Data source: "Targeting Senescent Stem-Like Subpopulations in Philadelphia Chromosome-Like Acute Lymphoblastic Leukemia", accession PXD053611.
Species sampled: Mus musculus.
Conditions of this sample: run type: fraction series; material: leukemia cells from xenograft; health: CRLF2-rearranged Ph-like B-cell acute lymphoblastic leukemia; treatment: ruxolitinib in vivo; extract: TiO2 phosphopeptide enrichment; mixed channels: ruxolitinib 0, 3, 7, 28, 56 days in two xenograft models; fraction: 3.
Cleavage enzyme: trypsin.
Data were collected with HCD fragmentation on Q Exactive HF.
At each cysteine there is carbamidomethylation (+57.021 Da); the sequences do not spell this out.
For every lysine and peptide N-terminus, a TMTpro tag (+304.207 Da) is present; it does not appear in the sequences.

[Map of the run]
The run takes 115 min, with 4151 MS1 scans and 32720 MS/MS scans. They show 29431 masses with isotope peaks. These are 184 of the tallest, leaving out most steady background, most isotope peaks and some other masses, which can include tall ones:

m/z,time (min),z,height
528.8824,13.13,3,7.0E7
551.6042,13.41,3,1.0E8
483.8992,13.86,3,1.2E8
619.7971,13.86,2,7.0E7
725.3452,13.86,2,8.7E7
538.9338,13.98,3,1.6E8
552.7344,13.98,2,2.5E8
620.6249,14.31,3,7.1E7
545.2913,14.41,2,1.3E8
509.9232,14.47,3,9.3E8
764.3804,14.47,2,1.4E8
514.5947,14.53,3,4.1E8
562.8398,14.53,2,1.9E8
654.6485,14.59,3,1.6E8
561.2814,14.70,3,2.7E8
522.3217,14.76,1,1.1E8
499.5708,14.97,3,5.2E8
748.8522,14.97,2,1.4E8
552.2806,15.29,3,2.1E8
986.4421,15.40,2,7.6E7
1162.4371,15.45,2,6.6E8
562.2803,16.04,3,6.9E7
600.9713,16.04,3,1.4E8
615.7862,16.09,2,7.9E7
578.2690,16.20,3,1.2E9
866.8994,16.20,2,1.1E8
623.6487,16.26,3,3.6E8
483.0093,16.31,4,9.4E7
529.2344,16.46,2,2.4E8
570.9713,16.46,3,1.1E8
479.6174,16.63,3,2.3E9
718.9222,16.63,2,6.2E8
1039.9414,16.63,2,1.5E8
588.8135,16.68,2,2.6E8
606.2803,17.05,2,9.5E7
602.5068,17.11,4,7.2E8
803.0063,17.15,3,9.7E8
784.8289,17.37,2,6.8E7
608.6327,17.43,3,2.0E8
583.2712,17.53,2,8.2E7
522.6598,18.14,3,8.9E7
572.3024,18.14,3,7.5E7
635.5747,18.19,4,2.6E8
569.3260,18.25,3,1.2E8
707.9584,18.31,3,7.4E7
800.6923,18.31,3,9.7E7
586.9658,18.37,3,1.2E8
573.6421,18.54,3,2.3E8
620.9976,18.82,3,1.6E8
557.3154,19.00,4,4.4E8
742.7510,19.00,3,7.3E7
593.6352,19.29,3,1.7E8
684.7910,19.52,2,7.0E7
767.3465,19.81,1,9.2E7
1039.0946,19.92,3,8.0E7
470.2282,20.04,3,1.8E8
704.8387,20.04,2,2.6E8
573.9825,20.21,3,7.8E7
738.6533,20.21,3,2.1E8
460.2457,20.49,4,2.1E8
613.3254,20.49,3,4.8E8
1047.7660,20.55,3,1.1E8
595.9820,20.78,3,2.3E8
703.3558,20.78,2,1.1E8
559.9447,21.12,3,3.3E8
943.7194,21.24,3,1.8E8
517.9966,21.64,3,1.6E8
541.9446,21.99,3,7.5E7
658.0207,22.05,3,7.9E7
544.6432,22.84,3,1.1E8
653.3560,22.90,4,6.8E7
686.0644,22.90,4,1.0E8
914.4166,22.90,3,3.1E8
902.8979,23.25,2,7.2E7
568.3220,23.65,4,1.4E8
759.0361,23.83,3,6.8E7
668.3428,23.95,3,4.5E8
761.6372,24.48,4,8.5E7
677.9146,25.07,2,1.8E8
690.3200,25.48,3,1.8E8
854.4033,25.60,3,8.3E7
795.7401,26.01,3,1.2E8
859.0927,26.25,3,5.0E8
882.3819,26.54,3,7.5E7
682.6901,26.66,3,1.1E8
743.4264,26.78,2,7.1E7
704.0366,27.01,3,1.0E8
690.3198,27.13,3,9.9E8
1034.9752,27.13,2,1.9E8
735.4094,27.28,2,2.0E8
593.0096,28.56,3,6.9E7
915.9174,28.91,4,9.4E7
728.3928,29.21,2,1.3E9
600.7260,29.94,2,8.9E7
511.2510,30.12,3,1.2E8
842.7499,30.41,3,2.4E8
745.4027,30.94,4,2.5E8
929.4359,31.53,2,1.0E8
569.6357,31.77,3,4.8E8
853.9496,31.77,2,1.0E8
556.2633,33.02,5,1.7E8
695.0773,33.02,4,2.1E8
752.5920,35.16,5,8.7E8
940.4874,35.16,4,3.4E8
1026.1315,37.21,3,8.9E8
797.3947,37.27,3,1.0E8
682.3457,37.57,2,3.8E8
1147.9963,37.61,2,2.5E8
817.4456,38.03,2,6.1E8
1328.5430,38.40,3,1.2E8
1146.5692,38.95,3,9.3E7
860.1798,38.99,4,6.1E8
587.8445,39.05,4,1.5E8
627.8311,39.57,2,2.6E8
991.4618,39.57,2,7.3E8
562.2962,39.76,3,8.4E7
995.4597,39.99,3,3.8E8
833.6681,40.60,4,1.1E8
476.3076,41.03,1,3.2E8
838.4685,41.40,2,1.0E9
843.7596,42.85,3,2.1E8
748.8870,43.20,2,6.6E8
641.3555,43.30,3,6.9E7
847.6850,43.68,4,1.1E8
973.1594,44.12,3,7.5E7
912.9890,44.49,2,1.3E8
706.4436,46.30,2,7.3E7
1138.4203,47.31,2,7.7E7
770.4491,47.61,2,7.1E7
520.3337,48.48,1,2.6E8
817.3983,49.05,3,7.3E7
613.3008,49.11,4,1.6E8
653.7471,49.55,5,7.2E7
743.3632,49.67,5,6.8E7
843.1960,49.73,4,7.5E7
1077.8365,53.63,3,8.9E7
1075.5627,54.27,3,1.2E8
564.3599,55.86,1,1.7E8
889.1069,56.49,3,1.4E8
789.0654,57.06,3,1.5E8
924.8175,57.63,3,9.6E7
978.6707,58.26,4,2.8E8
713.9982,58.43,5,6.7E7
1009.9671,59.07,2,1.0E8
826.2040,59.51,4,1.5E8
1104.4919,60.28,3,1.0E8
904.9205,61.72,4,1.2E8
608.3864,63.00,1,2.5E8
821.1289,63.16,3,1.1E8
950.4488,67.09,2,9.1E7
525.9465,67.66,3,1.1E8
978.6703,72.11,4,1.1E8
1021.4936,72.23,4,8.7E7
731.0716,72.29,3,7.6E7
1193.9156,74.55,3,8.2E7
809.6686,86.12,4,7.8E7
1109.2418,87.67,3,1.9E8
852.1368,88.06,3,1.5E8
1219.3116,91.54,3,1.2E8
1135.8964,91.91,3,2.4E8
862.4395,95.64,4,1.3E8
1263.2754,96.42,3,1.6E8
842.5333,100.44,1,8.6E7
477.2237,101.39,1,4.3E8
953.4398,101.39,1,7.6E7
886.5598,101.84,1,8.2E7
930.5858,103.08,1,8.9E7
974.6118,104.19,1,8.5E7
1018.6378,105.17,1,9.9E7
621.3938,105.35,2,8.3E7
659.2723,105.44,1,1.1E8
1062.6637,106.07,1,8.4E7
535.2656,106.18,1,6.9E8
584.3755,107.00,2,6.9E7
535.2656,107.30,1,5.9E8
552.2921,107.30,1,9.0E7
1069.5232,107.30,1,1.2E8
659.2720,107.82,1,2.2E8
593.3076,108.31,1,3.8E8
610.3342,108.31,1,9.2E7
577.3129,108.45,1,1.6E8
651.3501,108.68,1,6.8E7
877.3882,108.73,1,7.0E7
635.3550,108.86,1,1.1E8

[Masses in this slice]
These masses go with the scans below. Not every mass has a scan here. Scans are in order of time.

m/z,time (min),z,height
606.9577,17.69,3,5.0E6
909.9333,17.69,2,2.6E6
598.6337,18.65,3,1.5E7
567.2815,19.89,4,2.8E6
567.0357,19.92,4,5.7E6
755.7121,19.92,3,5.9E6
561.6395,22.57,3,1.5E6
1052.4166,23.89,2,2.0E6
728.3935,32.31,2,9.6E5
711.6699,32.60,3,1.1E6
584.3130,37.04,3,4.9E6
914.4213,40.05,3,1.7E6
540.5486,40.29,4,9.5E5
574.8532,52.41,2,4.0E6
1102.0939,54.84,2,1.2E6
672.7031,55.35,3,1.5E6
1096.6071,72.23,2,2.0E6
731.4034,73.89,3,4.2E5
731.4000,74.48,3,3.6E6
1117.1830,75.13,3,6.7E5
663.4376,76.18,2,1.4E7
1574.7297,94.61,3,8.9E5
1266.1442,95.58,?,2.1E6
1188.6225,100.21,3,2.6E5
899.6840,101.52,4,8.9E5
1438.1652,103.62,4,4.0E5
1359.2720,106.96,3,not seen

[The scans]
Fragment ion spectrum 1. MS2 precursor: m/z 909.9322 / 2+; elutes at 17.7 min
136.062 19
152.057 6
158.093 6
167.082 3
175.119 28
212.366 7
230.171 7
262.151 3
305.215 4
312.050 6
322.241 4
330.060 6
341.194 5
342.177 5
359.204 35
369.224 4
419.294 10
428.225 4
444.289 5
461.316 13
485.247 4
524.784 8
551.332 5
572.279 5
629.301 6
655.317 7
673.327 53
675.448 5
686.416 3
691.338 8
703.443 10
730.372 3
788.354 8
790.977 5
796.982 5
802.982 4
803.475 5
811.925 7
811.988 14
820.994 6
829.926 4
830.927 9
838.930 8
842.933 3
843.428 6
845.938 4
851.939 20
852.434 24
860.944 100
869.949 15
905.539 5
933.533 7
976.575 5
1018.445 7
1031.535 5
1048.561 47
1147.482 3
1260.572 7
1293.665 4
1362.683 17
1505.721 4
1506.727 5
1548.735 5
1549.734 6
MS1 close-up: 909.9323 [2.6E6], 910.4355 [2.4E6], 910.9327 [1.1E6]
Best candidate: RLETEDTSGS(+79.97)PSR
Confidence: high, 99%
Alternative assignments: n/a
Annotation: y1-NH3 (158.093), y1 (175.119), y2 (262.151), cleaved tag (305.215), y3-H2O (341.194), y3-NH3 (342.177), y3 (359.204), y4-H3PO4 (428.225), b1 (461.316), y5-H3PO4 (485.247), b6++ (524.784), y6-H3PO4 (572.279), y7-H3PO4 (673.327), a3 (675.448), b3-NH3 (686.416), b3 (703.443), b11-H3PO4++ (730.372), y8-H3PO4 (788.354), p-H3PO4++ (860.944), a5 (905.539), b5 (933.533), y10-H3PO4 (1018.445), b6-NH3 (1031.535), b6 (1048.561), y11-H3PO4 (1147.482), y12-H3PO4 (1260.572), b9 (1293.665), b10-H3PO4 (1362.683)

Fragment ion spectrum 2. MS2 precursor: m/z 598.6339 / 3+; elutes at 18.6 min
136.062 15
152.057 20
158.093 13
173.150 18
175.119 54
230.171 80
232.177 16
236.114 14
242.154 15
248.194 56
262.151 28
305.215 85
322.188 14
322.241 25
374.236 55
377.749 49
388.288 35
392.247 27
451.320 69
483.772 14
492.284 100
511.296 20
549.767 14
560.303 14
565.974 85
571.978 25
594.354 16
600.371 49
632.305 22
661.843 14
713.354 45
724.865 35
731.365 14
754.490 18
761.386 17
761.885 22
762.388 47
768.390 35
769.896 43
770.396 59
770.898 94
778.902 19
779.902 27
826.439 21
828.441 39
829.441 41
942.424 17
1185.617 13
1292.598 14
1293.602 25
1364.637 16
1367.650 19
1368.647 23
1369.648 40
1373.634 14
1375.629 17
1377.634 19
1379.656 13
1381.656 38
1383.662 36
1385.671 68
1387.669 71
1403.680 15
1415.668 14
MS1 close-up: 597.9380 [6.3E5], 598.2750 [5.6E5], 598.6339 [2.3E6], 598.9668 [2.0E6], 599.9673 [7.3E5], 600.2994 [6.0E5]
Best candidate: S(+79.97)HSDNDRFK
Confidence: fairly high, 90%
Alternative assignments: SHS(+79.97)DNDRFK (very low, 5%)
These differ only in where the modification sits.
Annotation, taking the likeliest candidate: cleaved tag (305.215), y3++ (377.749), y1 (451.320), y5-NH3++ (483.772), y5++ (492.284), b2-H3PO4 (511.296), b7-H3PO4++ (549.767), p-H3PO4+++ (565.974), y8++ (661.843), b4-H3PO4 (713.354), y3 (754.490), b6-H3PO4 (942.424), y7 (1185.617)

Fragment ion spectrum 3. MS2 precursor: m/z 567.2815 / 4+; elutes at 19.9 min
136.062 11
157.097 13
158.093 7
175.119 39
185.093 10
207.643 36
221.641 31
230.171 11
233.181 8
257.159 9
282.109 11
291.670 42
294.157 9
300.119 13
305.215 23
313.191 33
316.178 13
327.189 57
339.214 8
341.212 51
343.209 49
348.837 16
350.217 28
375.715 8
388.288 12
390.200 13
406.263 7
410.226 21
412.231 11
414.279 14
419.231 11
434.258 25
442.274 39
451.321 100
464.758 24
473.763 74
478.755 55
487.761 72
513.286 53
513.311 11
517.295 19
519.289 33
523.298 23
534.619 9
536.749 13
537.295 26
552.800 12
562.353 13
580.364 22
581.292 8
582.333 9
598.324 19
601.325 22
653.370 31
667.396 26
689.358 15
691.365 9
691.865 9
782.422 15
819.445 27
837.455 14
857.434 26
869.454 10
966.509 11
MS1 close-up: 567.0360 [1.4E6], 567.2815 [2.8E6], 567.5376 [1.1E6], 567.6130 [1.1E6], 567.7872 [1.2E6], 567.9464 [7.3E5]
Best candidate: HAS(+79.97)APSHVQPSDSEK as its M+1 isotope
Confidence: fairly high, 90%
Alternative assignments: n/a
Annotation: int. PS-CO (157.097), int. PS (185.093), b1++ (221.641), b2++ (257.159), int. PSD-H2O (282.109), b3-H3PO4++ (291.670), int. PSD (300.119), cleaved tag (305.215), b4-H3PO4++ (327.189), b5-H3PO4++ (375.715), a1 (414.279), b6-H3PO4++ (419.231), b1 (442.274), y1 (451.321), b7-H3PO4++ (487.761), b2 (513.311), b7++ (536.749), b8-H3PO4++ (537.295), y2-H2O (562.353), y2 (580.364), b3-H3PO4 (582.333), b9-H3PO4++ (601.325), b4-H3PO4 (653.370), y3 (667.396), y4 (782.422), b6-H3PO4 (837.455), y5 (869.454), y6 (966.509)

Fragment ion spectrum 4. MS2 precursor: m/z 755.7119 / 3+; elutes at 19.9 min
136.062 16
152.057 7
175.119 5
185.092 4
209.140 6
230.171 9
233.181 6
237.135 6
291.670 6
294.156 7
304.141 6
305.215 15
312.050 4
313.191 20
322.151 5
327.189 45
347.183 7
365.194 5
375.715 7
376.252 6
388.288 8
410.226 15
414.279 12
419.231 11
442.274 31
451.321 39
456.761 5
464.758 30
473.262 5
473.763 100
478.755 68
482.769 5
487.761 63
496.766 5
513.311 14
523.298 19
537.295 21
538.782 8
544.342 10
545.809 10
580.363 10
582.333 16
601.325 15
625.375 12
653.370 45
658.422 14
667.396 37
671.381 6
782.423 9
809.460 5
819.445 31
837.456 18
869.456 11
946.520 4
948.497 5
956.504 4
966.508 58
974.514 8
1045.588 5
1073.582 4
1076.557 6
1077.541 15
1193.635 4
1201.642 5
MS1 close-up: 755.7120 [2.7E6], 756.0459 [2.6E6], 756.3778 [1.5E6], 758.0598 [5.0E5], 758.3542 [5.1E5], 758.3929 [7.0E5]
Best candidate: HAS(+79.97)APSHVQPSDSEK
Confidence: fairly high, 95%
Alternative assignments: n/a
Annotation: int. PS (185.092), int. HV-CO (209.140), int. HV (237.135), b3-H3PO4++ (291.670), int. PSH-H2O (304.141), cleaved tag (305.215), int. PSH (322.151), b4-H3PO4++ (327.189), int. HVQ (365.194), b5-H3PO4++ (375.715), a1 (414.279), b6-H3PO4++ (419.231), b1 (442.274), y1 (451.321), b7-H3PO4++ (487.761), b2 (513.311), b8-H3PO4++ (537.295), y7-H2O++ (538.782), y2 (580.363), b3-H3PO4 (582.333), b9-H3PO4++ (601.325), b4-H3PO4 (653.370), y3 (667.396), y4 (782.423), b6-H3PO4 (837.456), y5 (869.456), y6-H2O (948.497), y6 (966.508), b7-H3PO4 (974.514), b8-H3PO4 (1073.582), y7-H2O (1076.557), y7-NH3 (1077.541), y8 (1193.635), b9-H3PO4 (1201.642)

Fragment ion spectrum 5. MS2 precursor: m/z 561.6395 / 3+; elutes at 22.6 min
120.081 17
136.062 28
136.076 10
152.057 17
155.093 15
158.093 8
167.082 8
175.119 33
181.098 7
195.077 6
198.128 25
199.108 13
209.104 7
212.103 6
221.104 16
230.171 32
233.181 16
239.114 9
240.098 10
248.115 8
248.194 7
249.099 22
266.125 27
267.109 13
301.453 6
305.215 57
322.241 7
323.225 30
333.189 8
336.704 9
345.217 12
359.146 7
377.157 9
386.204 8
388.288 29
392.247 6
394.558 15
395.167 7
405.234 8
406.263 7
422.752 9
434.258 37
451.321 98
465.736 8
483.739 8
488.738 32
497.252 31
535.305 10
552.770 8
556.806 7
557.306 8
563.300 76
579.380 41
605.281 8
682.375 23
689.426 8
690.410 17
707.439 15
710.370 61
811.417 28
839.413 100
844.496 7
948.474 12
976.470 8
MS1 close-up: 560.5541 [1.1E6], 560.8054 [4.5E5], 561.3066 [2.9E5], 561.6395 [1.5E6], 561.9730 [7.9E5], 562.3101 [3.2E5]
Best candidate: EEFEHQQK
Confidence: high, 99%
Alternative assignments: n/a
Annotation: imm(F) (120.081), int. EH-CO (239.114), int. EH-H2O (249.099), int. HQ (266.125), int. EH (267.109), cleaved tag (305.215), int. EHQ-H2O (377.157), int. EHQ (395.167), a1 (406.263), y4++ (422.752), b1 (434.258), y1 (451.321), b5++ (488.738), a2 (535.305), b6++ (552.770), b2 (563.300), y2 (579.380), a3 (682.375), y3-H2O (689.426), y3-NH3 (690.410), y3 (707.439), b3 (710.370), a4 (811.417), b4 (839.413), y4 (844.496), a5 (948.474), b5 (976.470)

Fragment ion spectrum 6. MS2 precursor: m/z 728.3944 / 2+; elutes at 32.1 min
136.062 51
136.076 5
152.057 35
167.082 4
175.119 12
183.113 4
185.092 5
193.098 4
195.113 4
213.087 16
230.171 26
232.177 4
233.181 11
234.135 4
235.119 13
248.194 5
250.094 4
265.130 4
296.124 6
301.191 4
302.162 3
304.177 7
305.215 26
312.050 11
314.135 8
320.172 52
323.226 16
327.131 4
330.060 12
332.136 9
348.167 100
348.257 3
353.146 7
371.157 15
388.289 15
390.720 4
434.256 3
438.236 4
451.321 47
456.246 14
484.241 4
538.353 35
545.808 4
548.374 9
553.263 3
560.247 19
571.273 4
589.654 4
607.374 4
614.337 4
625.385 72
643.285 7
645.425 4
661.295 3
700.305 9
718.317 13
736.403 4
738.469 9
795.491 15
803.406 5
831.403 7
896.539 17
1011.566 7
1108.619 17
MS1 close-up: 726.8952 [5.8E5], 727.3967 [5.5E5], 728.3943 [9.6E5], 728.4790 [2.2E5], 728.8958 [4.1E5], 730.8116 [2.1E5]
Best candidate: T(+79.97)MTISSK
Confidence: fairly high, 90%
Alternative assignments: n/a
Annotation: cleaved tag (305.215), y1 (451.321), y2 (538.353), y3-H2O (607.374), y3 (625.385), b3-H2O (700.305), b3 (718.317), y4 (738.469), a4 (803.406), b4 (831.403)

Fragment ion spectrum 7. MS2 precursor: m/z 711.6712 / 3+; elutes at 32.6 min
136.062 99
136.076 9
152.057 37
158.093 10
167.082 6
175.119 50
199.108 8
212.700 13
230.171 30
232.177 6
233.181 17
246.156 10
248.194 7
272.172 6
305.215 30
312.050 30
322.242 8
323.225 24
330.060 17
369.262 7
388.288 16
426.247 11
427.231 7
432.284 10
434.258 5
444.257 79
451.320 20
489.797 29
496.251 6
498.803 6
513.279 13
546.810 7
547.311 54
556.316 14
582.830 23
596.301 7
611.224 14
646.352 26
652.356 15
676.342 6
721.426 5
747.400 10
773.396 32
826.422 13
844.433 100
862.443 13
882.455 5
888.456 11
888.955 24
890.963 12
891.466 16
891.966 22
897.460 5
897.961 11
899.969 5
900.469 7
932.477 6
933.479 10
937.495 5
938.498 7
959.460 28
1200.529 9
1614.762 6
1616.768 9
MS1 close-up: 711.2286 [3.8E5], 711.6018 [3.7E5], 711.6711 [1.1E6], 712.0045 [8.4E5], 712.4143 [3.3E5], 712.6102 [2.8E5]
Best candidate: KGS(+79.97)DDAPYS(+79.97)PTAR
Confidence: high, 99%
Alternative assignments: n/a
Annotation: imm(Y) (136.076), y1-NH3 (158.093), y1 (175.119), int. PT (199.108), y2 (246.156), cleaved tag (305.215), b1++ (369.262), y4-H2O (426.247), y4-NH3 (427.231), b3-H3PO4++ (432.284), y4 (444.257), b4-H3PO4++ (489.797), y5-H3PO4 (513.279), b5-H3PO4++ (547.311), b6-H3PO4++ (582.830), b5++ (596.301), y6-H3PO4 (676.342), y7-H3PO4 (773.396), y8-H3PO4 (844.433), y9-H3PO4 (959.460)

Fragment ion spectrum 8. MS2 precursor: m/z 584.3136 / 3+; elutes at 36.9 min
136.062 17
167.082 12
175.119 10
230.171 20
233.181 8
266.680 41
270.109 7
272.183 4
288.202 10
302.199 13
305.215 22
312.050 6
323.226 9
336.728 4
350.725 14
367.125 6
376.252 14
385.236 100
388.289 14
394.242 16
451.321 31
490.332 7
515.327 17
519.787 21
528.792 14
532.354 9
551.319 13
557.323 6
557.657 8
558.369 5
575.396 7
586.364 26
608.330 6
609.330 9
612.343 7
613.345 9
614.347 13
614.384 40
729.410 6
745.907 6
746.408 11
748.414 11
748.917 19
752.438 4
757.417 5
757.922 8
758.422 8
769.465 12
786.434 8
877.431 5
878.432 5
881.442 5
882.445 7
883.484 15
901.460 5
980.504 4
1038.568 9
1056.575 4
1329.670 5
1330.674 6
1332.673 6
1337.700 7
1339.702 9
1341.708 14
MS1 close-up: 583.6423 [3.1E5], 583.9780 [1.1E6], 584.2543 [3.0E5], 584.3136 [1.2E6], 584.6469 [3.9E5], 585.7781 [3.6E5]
Best candidate: ARAPS(+79.97)PGDYK as its M+1 isotope
Confidence: fairly high, 90%
Alternative assignments: n/a
Annotation: b2++ (266.680), int. PGD (270.109), b3++ (302.199), cleaved tag (305.215), b4++ (350.725), b1 (376.252), b5-H3PO4++ (385.236), y1 (451.321), b2-NH3 (515.327), b8-H3PO4++ (519.787), b2 (532.354), p-H3PO4+++ (551.319), a3 (575.396), b3-NH3 (586.364), y2 (614.384), y3 (729.410), b5-H3PO4 (769.465), y4 (786.434), y5 (883.484), b8-H3PO4 (1038.568)

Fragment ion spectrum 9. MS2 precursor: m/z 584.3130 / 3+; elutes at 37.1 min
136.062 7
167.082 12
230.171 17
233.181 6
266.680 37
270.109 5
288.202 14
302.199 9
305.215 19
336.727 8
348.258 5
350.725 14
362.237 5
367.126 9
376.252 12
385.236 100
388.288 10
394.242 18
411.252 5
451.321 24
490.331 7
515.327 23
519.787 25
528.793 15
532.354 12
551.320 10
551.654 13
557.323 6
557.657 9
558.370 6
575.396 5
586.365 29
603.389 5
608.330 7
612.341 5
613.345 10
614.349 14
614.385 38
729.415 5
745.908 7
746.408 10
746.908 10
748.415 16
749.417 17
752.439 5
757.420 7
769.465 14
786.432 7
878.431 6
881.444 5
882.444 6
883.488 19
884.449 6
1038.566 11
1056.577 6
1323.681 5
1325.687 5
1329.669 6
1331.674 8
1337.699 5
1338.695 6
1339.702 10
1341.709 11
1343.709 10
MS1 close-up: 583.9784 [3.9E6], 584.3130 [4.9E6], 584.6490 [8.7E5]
Best candidate: ARAPS(+79.97)PGDYK as its M+1 isotope
Confidence: fairly high, 90%
Alternative assignments: n/a
Annotation: b2++ (266.680), int. PGD (270.109), b3++ (302.199), cleaved tag (305.215), a1 (348.258), b4++ (350.725), b1 (376.252), b5-H3PO4++ (385.236), y1 (451.321), b2-NH3 (515.327), b8-H3PO4++ (519.787), b2 (532.354), p-H3PO4+++ (551.320), p-H3PO4+++ iso1 (551.654), a3 (575.396), b3-NH3 (586.365), b3 (603.389), y2 (614.385), y3 (729.415), b5-H3PO4 (769.465), y4 (786.432), y5 (883.488), b8-H3PO4 (1038.566)

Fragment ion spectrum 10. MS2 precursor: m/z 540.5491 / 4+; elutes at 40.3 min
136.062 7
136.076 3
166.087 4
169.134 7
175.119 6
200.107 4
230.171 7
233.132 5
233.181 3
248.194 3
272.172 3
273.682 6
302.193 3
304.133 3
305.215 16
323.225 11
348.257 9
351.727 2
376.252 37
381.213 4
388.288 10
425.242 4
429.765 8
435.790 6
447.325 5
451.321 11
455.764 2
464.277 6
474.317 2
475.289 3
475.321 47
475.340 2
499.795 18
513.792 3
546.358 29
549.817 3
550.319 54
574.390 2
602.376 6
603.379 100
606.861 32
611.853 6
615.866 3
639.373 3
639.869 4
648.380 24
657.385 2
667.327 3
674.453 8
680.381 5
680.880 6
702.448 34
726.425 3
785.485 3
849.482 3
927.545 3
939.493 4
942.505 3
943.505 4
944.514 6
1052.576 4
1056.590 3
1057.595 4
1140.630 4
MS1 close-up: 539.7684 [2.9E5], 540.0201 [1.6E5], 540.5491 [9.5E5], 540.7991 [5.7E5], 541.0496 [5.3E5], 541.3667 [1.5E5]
Best candidate: AVAGVM(+15.99)ITAS(+79.97)HNRK
Confidence: high, 99%
Alternative assignments: n/a
Annotation: int. GVM(+15.99) (304.133), cleaved tag (305.215), a1 (348.257), b1 (376.252), y4++ (429.765), a2 (447.325), y1 (451.321), y5-H3PO4++ (464.277), b2 (475.321), y6-H3PO4++ (499.795), b3 (546.358), y7-H3PO4++ (550.319), b4 (603.379), y8-H3PO4++ (606.861), a5 (674.453), y9-H3PO4++ (680.381), y9-H3PO4++ iso1 (680.880), b5 (702.448), b6-CH4SO (785.485), b6 (849.482), y5-H3PO4 (927.545)

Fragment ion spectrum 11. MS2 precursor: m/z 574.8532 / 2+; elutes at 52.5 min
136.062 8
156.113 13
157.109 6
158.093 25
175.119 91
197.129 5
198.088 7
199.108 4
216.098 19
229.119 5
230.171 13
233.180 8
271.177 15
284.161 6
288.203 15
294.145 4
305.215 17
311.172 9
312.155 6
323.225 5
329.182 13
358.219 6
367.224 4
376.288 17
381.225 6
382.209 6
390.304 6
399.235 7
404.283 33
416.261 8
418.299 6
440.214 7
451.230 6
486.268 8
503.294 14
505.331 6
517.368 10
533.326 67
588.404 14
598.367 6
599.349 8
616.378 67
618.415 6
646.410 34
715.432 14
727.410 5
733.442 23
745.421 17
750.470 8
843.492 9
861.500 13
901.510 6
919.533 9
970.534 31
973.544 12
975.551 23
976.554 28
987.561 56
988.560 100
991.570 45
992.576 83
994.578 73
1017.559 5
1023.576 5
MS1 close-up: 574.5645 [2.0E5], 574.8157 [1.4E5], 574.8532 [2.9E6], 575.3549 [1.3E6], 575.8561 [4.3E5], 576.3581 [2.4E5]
Best candidate: VELSQLR
Confidence: high, 99%
Alternative assignments: n/a
Annotation: y1-H2O (157.109), y1-NH3 (158.093), y1 (175.119), int. SQ-H2O (198.088), int. SQ (216.098), y2-NH3 (271.177), y2 (288.203), cleaved tag (305.215), int. LSQ-H2O (311.172), int. LSQ (329.182), a1 (376.288), y3-NH3 (399.235), b1 (404.283), y3 (416.261), y4-NH3 (486.268), y4 (503.294), a2 (505.331), b2 (533.326), y5-H2O (598.367), y5-NH3 (599.349), y5 (616.378), a3 (618.415), b3 (646.410), b4-H2O (715.432), y6-H2O (727.410), b4 (733.442), y6 (745.421), b5-H2O (843.492), b5 (861.500)

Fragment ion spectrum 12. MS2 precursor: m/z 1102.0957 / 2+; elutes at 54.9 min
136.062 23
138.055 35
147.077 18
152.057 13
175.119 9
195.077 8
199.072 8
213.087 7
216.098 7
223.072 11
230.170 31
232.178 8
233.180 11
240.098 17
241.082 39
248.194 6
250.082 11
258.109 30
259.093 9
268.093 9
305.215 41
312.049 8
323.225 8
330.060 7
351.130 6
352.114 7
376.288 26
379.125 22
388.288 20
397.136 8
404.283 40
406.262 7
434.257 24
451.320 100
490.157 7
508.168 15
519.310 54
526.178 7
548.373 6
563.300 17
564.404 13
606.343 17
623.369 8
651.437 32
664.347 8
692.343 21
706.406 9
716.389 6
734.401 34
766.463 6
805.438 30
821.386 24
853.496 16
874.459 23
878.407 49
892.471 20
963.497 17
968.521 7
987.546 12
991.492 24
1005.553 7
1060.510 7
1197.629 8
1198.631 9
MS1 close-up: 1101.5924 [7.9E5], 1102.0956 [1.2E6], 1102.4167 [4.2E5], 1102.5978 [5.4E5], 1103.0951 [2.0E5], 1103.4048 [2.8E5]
Best candidate: VDSQASITQDSDSIK as its M+1 isotope
Confidence: high, 99%
Alternative assignments: n/a
Annotation: cleaved tag (305.215), a1 (376.288), b1 (404.283), y1 (451.320), b2 (519.310), y2 (564.404), b3 (606.343), y3 (651.437), a4 (706.406), b4-H2O (716.389), b4 (734.401), y4 (766.463), b5 (805.438), y5 (853.496), b6-H2O (874.459), b6 (892.471), y6 (968.521), b7-H2O (987.546), b7 (1005.553), y8 (1197.629), y8 iso1 (1198.631)

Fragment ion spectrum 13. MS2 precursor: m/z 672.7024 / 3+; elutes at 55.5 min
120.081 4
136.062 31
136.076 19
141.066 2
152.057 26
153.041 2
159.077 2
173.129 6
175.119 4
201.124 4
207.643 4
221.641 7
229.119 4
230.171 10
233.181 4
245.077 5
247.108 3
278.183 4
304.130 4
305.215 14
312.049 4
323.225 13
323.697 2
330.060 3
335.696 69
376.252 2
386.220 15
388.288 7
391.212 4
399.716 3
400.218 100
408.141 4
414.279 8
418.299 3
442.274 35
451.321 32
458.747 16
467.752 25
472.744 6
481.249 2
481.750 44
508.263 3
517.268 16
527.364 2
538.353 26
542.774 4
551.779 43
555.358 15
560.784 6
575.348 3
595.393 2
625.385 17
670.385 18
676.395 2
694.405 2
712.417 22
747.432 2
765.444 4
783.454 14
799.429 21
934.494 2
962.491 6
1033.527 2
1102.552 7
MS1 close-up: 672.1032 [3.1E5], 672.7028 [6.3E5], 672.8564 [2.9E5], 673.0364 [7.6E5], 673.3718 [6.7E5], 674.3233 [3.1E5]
Best candidate: HLDEYASIASSSK
Confidence: high, 99%
Alternative assignments: n/a
Annotation: imm(Y) (136.076), int. AS-H2O (141.066), int. AS (159.077), int. SI-CO (173.129), int. SI (201.124), b1++ (221.641), int. LD (229.119), int. DE (245.077), b2++ (278.183), cleaved tag (305.215), b3++ (335.696), b4-H2O++ (391.212), b4++ (400.218), int. DEY (408.141), a1 (414.279), b1 (442.274), y1 (451.321), b5-H2O++ (472.744), b5++ (481.750), b6-H2O++ (508.263), b6++ (517.268), a2 (527.364), y2 (538.353), b7-H2O++ (551.779), b2 (555.358), b7++ (560.784), y3 (625.385), b3 (670.385), y4-H2O (694.405), y4 (712.417), y5-H2O (765.444), y5 (783.454), b4 (799.429), a5 (934.494), b5 (962.491), b6 (1033.527), b7-H2O (1102.552)

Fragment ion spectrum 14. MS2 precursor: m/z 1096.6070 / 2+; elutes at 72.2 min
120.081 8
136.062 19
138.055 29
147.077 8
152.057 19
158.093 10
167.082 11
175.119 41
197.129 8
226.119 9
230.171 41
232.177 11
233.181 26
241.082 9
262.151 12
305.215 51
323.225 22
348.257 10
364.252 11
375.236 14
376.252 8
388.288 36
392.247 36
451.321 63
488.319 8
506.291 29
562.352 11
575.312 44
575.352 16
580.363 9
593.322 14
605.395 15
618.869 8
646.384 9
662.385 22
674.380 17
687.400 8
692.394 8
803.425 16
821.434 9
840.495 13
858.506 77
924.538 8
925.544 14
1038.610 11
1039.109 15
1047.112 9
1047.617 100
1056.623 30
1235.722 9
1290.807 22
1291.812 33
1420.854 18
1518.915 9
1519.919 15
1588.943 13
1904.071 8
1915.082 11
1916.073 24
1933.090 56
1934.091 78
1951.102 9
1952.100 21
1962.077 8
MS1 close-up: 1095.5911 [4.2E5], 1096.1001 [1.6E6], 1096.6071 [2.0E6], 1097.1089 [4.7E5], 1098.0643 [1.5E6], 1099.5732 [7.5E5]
Best candidate: SNS(+79.97)VEKPVSSLLSR as its M+1 isotope
Confidence: high, 99%
Alternative assignments: n/a
Annotation: y1-NH3 (158.093), y1 (175.119), y2 (262.151), cleaved tag (305.215), a1 (364.252), y3 (375.236), b1 (392.247), y4 (488.319), b2 (506.291), b3-H3PO4 (575.312), y5 (575.352), y6 (662.385), b4-H3PO4 (674.380), b5-H3PO4 (803.425), y8-H2O (840.495), y8 (858.506), p-H3PO4++ (1047.112), p-H3PO4++ iso1 (1047.617), b6-H3PO4 (1235.722), y9 (1290.807), y9 iso1 (1291.812), y11 (1518.915), y11 iso1 (1519.919)

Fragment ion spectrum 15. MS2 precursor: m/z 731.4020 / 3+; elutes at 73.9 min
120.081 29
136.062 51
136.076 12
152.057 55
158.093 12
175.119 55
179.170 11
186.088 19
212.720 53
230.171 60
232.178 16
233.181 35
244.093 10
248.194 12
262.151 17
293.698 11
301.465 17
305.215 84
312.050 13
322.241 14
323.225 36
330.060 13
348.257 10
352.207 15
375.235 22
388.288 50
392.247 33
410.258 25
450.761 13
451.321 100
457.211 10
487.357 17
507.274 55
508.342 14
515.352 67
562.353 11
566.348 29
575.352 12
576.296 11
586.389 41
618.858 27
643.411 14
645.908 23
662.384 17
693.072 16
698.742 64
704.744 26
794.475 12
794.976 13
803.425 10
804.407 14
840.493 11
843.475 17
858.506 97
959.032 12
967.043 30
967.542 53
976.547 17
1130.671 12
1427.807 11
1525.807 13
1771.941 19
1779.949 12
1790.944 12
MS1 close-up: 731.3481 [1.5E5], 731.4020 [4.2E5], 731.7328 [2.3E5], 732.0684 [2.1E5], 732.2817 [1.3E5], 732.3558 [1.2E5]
Best candidate: S(+79.97)N(+0.98)SVEKPVSSLLSR
Confidence: fairly high, 85%
Alternative assignments: other (very low, 15%)
Annotation: y1-NH3 (158.093), y1 (175.119), y2 (262.151), cleaved tag (305.215), y3 (375.235), y5 (575.352), b3-H3PO4 (576.296), b6-H3PO4++ (618.858), y9++ (645.908), y6 (662.384), p-H3PO4+++ (698.742), y12-H2O++ (794.475), y12-H2O++ iso1 (794.976), b5-H3PO4 (804.407), y8-H2O (840.493), y8 (858.506)

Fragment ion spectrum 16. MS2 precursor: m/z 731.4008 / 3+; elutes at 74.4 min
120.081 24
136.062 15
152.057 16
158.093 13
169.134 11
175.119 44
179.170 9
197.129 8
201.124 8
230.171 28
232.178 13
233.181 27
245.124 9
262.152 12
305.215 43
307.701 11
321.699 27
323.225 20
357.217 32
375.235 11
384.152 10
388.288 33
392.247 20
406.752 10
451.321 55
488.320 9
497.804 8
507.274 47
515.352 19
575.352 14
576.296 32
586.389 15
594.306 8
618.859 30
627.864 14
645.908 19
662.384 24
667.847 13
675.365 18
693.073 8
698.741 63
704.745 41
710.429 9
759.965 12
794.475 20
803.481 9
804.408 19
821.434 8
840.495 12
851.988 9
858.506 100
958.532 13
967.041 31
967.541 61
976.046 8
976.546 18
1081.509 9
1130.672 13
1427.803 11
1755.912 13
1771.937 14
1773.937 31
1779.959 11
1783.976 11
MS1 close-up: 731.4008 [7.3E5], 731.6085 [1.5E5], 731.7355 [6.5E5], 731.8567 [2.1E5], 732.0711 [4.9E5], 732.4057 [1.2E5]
Same precursor as scan 15 and at about the same time. Recurring here: scan 15's y1, y2, y3, y5, y6, y8 and y9++.
Best candidate: S(+79.97)N(+0.98)SVEKPVSSLLSR
Confidence: fairly high, 90%
Alternative assignments: n/a
Annotation: y1-NH3 (158.093), y1 (175.119), y2-NH3 (245.124), y2 (262.152), cleaved tag (305.215), y3 (375.235), y4 (488.320), y5 (575.352), b3-H3PO4 (576.296), b6-H3PO4++ (618.859), y9++ (645.908), y6 (662.384), b6++ (667.847), b4-H3PO4 (675.365), p-H3PO4+++ (698.741), y10++ (710.429), y11++ (759.965), y12-H2O++ (794.475), y12++ (803.481), b5-H3PO4 (804.408), y8-H2O (840.495), y13-H2O++ (851.988), y8 (858.506)

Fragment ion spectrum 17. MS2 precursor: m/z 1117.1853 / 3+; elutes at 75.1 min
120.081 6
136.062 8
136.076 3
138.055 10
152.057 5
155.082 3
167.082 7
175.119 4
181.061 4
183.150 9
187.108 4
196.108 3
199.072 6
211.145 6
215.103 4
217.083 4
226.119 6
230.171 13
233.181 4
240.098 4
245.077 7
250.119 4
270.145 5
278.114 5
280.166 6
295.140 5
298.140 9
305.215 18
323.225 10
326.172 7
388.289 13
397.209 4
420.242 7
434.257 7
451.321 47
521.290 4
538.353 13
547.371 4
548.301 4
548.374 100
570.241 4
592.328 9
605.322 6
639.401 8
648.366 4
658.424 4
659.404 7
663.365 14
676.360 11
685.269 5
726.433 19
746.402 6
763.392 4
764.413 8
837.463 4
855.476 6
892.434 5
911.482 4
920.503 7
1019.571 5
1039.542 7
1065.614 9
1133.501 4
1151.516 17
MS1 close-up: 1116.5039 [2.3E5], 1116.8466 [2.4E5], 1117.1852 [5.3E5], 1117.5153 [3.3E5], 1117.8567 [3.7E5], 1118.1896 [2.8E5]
Best candidate: DTAATFQSVDGS(+79.97)PQAEQS(+79.97)PLESTSK
Confidence: low, 60%
Alternative assignments: DTAATFQS(+79.97)VDGSPQAEQS(+79.97)PLESTSK (very low, 25%); DTAATFQS(+79.97)VDGS(+79.97)PQAEQSPLESTSK (very low, 10%)
These differ only in where the modification sits.
Annotation, taking the likeliest candidate: imm(F) (120.081), cleaved tag (305.215), b1 (420.242), y1 (451.321), b2 (521.290), y2 (538.353), b3 (592.328), y3 (639.401), b4 (663.365), y4 (726.433), b5-H2O (746.402), b5 (764.413), y5-H2O (837.463), y5 (855.476), b6 (911.482), b7 (1039.542), y7 (1065.614)

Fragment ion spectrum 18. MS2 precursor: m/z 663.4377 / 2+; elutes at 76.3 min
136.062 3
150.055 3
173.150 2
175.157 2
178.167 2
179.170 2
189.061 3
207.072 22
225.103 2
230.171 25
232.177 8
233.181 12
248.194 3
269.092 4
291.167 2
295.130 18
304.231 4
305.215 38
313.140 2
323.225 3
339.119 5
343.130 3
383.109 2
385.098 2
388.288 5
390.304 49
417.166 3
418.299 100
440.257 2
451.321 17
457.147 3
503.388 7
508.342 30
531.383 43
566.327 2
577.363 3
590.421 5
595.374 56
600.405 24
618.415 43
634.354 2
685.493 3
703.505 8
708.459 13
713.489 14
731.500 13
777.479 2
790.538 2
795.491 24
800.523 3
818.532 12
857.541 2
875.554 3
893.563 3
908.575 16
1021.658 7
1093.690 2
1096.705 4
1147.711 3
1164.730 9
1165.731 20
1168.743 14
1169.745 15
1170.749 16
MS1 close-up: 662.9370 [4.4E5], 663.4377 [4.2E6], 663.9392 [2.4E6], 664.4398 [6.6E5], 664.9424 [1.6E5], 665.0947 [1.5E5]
Best candidate: LLSLSGK
Confidence: low, 50%
Alternative assignments: other (low, 50%)
Annotation: cleaved tag (305.215), a1 (390.304), b1 (418.299), y1 (451.321), a2 (503.388), y2 (508.342), b2 (531.383), y3-H2O (577.363), a3 (590.421), y3 (595.374), b3-H2O (600.405), b3 (618.415), a4 (703.505), y4 (708.459), b4-H2O (713.489), b4 (731.500), y5-H2O (777.479), a5 (790.538), y5 (795.491), b5-H2O (800.523), b5 (818.532), b6-H2O (857.541), b6 (875.554), y6 (908.575)

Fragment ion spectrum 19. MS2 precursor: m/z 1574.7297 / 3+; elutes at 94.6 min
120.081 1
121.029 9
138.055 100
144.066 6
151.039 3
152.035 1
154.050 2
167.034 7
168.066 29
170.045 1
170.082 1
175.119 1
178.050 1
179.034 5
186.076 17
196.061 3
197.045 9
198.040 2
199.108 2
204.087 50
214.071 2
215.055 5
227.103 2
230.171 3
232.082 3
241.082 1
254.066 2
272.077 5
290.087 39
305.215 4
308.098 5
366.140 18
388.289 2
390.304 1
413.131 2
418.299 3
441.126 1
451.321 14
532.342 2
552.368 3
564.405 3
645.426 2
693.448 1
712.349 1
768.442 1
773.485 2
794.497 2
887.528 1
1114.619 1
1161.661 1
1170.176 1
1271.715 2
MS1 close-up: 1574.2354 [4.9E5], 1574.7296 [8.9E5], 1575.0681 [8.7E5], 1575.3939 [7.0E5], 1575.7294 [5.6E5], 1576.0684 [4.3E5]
Best candidate: LNLQNSASISNVTEIK plus an N-glycan near 2383 Da; its composition is open
Confidence: fairly high, 90%
Alternative assignments: n/a
Annotation: HexNAc fragment (138.055), HexNAc fragment (144.066), HexNAc-2H2O (168.066), HexNAc-H2O (186.076), HexNAc (204.087), NeuGc-H2O (290.087), cleaved tag (305.215), NeuGc (308.098), HexHexNAc (366.140), a1 (390.304), b1 (418.299), y1 (451.321), b2 (532.342), y2 (564.405), b3 (645.426), y3 (693.448), b4 (773.485), y4 (794.497), b5 (887.528), b8-H2O (1114.619), Y0++ (1170.176), Y1++ (1271.715)

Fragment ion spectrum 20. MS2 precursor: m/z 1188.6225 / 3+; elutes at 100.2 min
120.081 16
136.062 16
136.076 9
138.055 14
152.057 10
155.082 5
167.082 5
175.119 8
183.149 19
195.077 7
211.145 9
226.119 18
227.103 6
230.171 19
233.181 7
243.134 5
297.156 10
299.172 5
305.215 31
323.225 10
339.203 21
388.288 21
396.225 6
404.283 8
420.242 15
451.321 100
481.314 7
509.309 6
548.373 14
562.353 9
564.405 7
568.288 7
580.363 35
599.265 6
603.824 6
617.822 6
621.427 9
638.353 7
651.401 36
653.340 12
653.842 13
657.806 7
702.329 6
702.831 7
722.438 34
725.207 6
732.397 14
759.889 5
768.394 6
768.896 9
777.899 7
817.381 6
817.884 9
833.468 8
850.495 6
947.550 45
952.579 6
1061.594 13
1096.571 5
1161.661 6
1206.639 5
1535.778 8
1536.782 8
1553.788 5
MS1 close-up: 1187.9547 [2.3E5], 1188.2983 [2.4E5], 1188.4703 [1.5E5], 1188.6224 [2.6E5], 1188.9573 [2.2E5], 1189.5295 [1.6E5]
Best candidate: DRSSGTASS(+79.97)VAFTPLQGLEIVNPQAAEK as its M+2 isotope
Confidence: very low, 35%
Alternative assignments: DRSSGTAS(+79.97)SVAFTPLQGLEIVNPQAAEK as its M+2 isotope (very low, 25%); DRSSGT(+79.97)ASSVAFTPLQGLEIVNPQAAEK as its M+2 isotope (very low, 10%); DRSS(+79.97)GTASSVAFTPLQGLEIVNPQAAEK as its M+2 isotope (very low, 10%); other (very low, 20%)
These differ only in where the modification sits.
Annotation, taking the likeliest candidate: imm(F) (120.081), int. PL-CO (183.149), int. PL (211.145), int. PQ (226.119), int. LE (243.134), int. PQA (297.156), int. LQG (299.172), cleaved tag (305.215), int. PLQ (339.203), int. PLQG (396.225), b1 (420.242), y1 (451.321), int. PLQGL (509.309), y2-H2O (562.353), b9-H3PO4++ (568.288), y2 (580.363), b10-H3PO4++ (617.822), int. PLQGLE (638.353), y3 (651.401), b11-H3PO4++ (653.340), b11-H3PO4++ iso1 (653.842), b10-H2O++ (657.806), b11++ (702.329), b11++ iso1 (702.831), y4 (722.438), b4-H2O (732.397), b13-H2O++ (817.381), b13-H2O++ iso1 (817.884), y5-NH3 (833.468), y5 (850.495), y6 (947.550), y7 (1061.594), b13-H3PO4 (1553.788)

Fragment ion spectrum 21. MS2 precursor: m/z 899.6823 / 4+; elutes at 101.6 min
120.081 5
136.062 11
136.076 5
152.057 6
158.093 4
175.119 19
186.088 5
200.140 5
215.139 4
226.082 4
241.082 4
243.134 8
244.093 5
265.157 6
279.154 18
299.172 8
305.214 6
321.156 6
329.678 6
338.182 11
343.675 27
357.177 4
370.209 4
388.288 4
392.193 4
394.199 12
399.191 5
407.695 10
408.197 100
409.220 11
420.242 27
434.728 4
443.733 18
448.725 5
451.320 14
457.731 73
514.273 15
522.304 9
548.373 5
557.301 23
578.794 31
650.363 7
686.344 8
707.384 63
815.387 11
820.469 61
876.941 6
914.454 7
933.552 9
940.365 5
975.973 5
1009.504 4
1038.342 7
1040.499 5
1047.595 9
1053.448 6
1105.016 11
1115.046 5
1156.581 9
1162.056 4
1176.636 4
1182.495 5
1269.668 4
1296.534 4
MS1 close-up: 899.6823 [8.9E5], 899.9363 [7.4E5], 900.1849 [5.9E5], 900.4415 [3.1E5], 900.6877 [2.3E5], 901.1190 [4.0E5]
Best candidate: DHEEVLEIPDRDS(+79.97)EEELENIIGQIAYR
Confidence: high, 99%
Alternative assignments: n/a
Annotation: imm(Y) (136.076), y1-NH3 (158.093), y1 (175.119), int. GQ (186.088), int. LE-CO (215.139), int. EN-H2O (226.082), int. LE (243.134), int. EN (244.093), b2++ (279.154), int. IGQ (299.172), cleaved tag (305.214), y2-NH3 (321.156), y2 (338.182), b3++ (343.675), int. LEN (357.177), int. GQIA (370.209), y3-NH3 (392.193), b4-H2O++ (399.191), b4++ (408.197), y3 (409.220), b1 (420.242), b5-H2O++ (448.725), b5++ (457.731), b6++ (514.273), y4 (522.304), b2 (557.301), b7++ (578.794), y5 (650.363), b3 (686.344), y6 (707.384), b4 (815.387), y7 (820.469), b12++ (876.941), b5 (914.454), y8 (933.552), b14-H3PO4++ (975.973), b15-H3PO4++ (1040.499), y9 (1047.595), b16-H3PO4++ (1105.016), y19-H3PO4++ (1115.046), b7 (1156.581), y10 (1176.636), b8 (1269.668)

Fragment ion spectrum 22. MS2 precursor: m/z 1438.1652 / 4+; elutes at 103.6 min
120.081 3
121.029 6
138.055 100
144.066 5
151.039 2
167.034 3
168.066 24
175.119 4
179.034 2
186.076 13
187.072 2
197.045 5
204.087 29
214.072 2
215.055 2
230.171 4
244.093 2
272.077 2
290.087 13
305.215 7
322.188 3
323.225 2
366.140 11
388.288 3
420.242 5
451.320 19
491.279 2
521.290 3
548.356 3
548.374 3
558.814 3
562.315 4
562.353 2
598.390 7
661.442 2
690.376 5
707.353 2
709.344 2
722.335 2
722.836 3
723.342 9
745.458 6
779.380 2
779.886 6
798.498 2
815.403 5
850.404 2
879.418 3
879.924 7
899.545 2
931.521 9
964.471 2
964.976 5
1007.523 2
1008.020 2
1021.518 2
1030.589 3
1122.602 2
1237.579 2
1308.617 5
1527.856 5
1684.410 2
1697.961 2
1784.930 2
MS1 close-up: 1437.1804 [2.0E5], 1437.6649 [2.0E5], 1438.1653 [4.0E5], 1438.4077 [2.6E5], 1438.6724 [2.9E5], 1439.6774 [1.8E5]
Best candidate: DAAQCSGGSVAHIAELGLPTNLTHILLFR, glycosylated (about 2384 Da of glycan, composition uncertain)
Confidence: fairly high, 90%
Alternative assignments: n/a
Annotation: imm(F) (120.081), HexNAc fragment (138.055), HexNAc fragment (144.066), HexNAc-2H2O (168.066), y1 (175.119), HexNAc-H2O (186.076), HexNAc (204.087), cleaved tag (305.215), y2 (322.188), HexHexNAc (366.140), b1 (420.242), b2 (491.279), y4 (548.356), b3 (562.315), y5 (661.442), b4 (690.376), b12++ (723.342), b13++ (779.886), y6 (798.498), b14++ (815.403), b5 (850.404), b15++ (879.924), y7 (899.545), b17++ (964.976), b18++ (1021.518), Y0+++ (1122.602), b10 (1237.579), b11 (1308.617), Y1++ (1784.930)

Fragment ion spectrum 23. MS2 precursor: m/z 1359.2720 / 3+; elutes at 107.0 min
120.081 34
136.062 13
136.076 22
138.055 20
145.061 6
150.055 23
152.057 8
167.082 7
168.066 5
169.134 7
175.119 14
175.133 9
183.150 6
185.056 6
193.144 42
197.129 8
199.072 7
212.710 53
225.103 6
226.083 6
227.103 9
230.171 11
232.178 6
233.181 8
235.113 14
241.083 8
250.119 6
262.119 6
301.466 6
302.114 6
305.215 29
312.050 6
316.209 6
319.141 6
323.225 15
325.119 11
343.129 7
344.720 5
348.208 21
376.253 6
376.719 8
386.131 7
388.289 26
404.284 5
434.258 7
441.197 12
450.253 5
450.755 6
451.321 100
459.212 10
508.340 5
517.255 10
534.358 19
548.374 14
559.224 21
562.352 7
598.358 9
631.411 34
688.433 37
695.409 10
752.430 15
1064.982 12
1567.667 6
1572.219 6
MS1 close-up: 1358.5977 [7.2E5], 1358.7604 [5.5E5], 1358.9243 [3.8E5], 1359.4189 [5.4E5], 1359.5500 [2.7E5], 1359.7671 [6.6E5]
Best candidate: unidentified

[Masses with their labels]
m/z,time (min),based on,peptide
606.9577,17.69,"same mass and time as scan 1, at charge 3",RLETEDTSGS(+79.97)PSR
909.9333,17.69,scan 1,RLETEDTSGS(+79.97)PSR
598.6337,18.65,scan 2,S(+79.97)HSDNDRFK (site uncertain)
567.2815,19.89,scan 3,HAS(+79.97)APSHVQPSDSEK as its M+1 isotope
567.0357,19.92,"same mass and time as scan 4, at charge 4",HAS(+79.97)APSHVQPSDSEK
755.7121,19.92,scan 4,HAS(+79.97)APSHVQPSDSEK
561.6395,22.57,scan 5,EEFEHQQK
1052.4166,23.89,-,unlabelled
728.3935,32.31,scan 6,T(+79.97)MTISSK
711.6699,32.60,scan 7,KGS(+79.97)DDAPYS(+79.97)PTAR
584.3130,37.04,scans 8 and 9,ARAPS(+79.97)PGDYK as its M+1 isotope
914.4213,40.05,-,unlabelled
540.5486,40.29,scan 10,AVAGVM(+15.99)ITAS(+79.97)HNRK
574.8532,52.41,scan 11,VELSQLR
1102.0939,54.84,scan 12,VDSQASITQDSDSIK as its M+1 isotope
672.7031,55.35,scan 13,HLDEYASIASSSK
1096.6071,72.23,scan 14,SNS(+79.97)VEKPVSSLLSR as its M+1 isotope
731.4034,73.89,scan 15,S(+79.97)N(+0.98)SVEKPVSSLLSR
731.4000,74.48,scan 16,S(+79.97)N(+0.98)SVEKPVSSLLSR
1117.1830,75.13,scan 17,DTAATFQSVDGS(+79.97)PQAEQS(+79.97)PLESTSK (site uncertain)
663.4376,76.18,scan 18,LLSLSGK (uncertain)
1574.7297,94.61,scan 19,LNLQNSASISNVTEIK carrying about 2383 Da of N-glycan of unsettled composition
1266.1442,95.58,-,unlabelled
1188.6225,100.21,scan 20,DRSSGTASS(+79.97)VAFTPLQGLEIVNPQAAEK as its M+2 isotope (only a guess)
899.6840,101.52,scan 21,DHEEVLEIPDRDS(+79.97)EEELENIIGQIAYR
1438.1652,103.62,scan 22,"DAAQCSGGSVAHIAELGLPTNLTHILLFR, glycosylated (about 2384 Da of glycan, composition uncertain)"
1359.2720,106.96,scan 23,unlabelled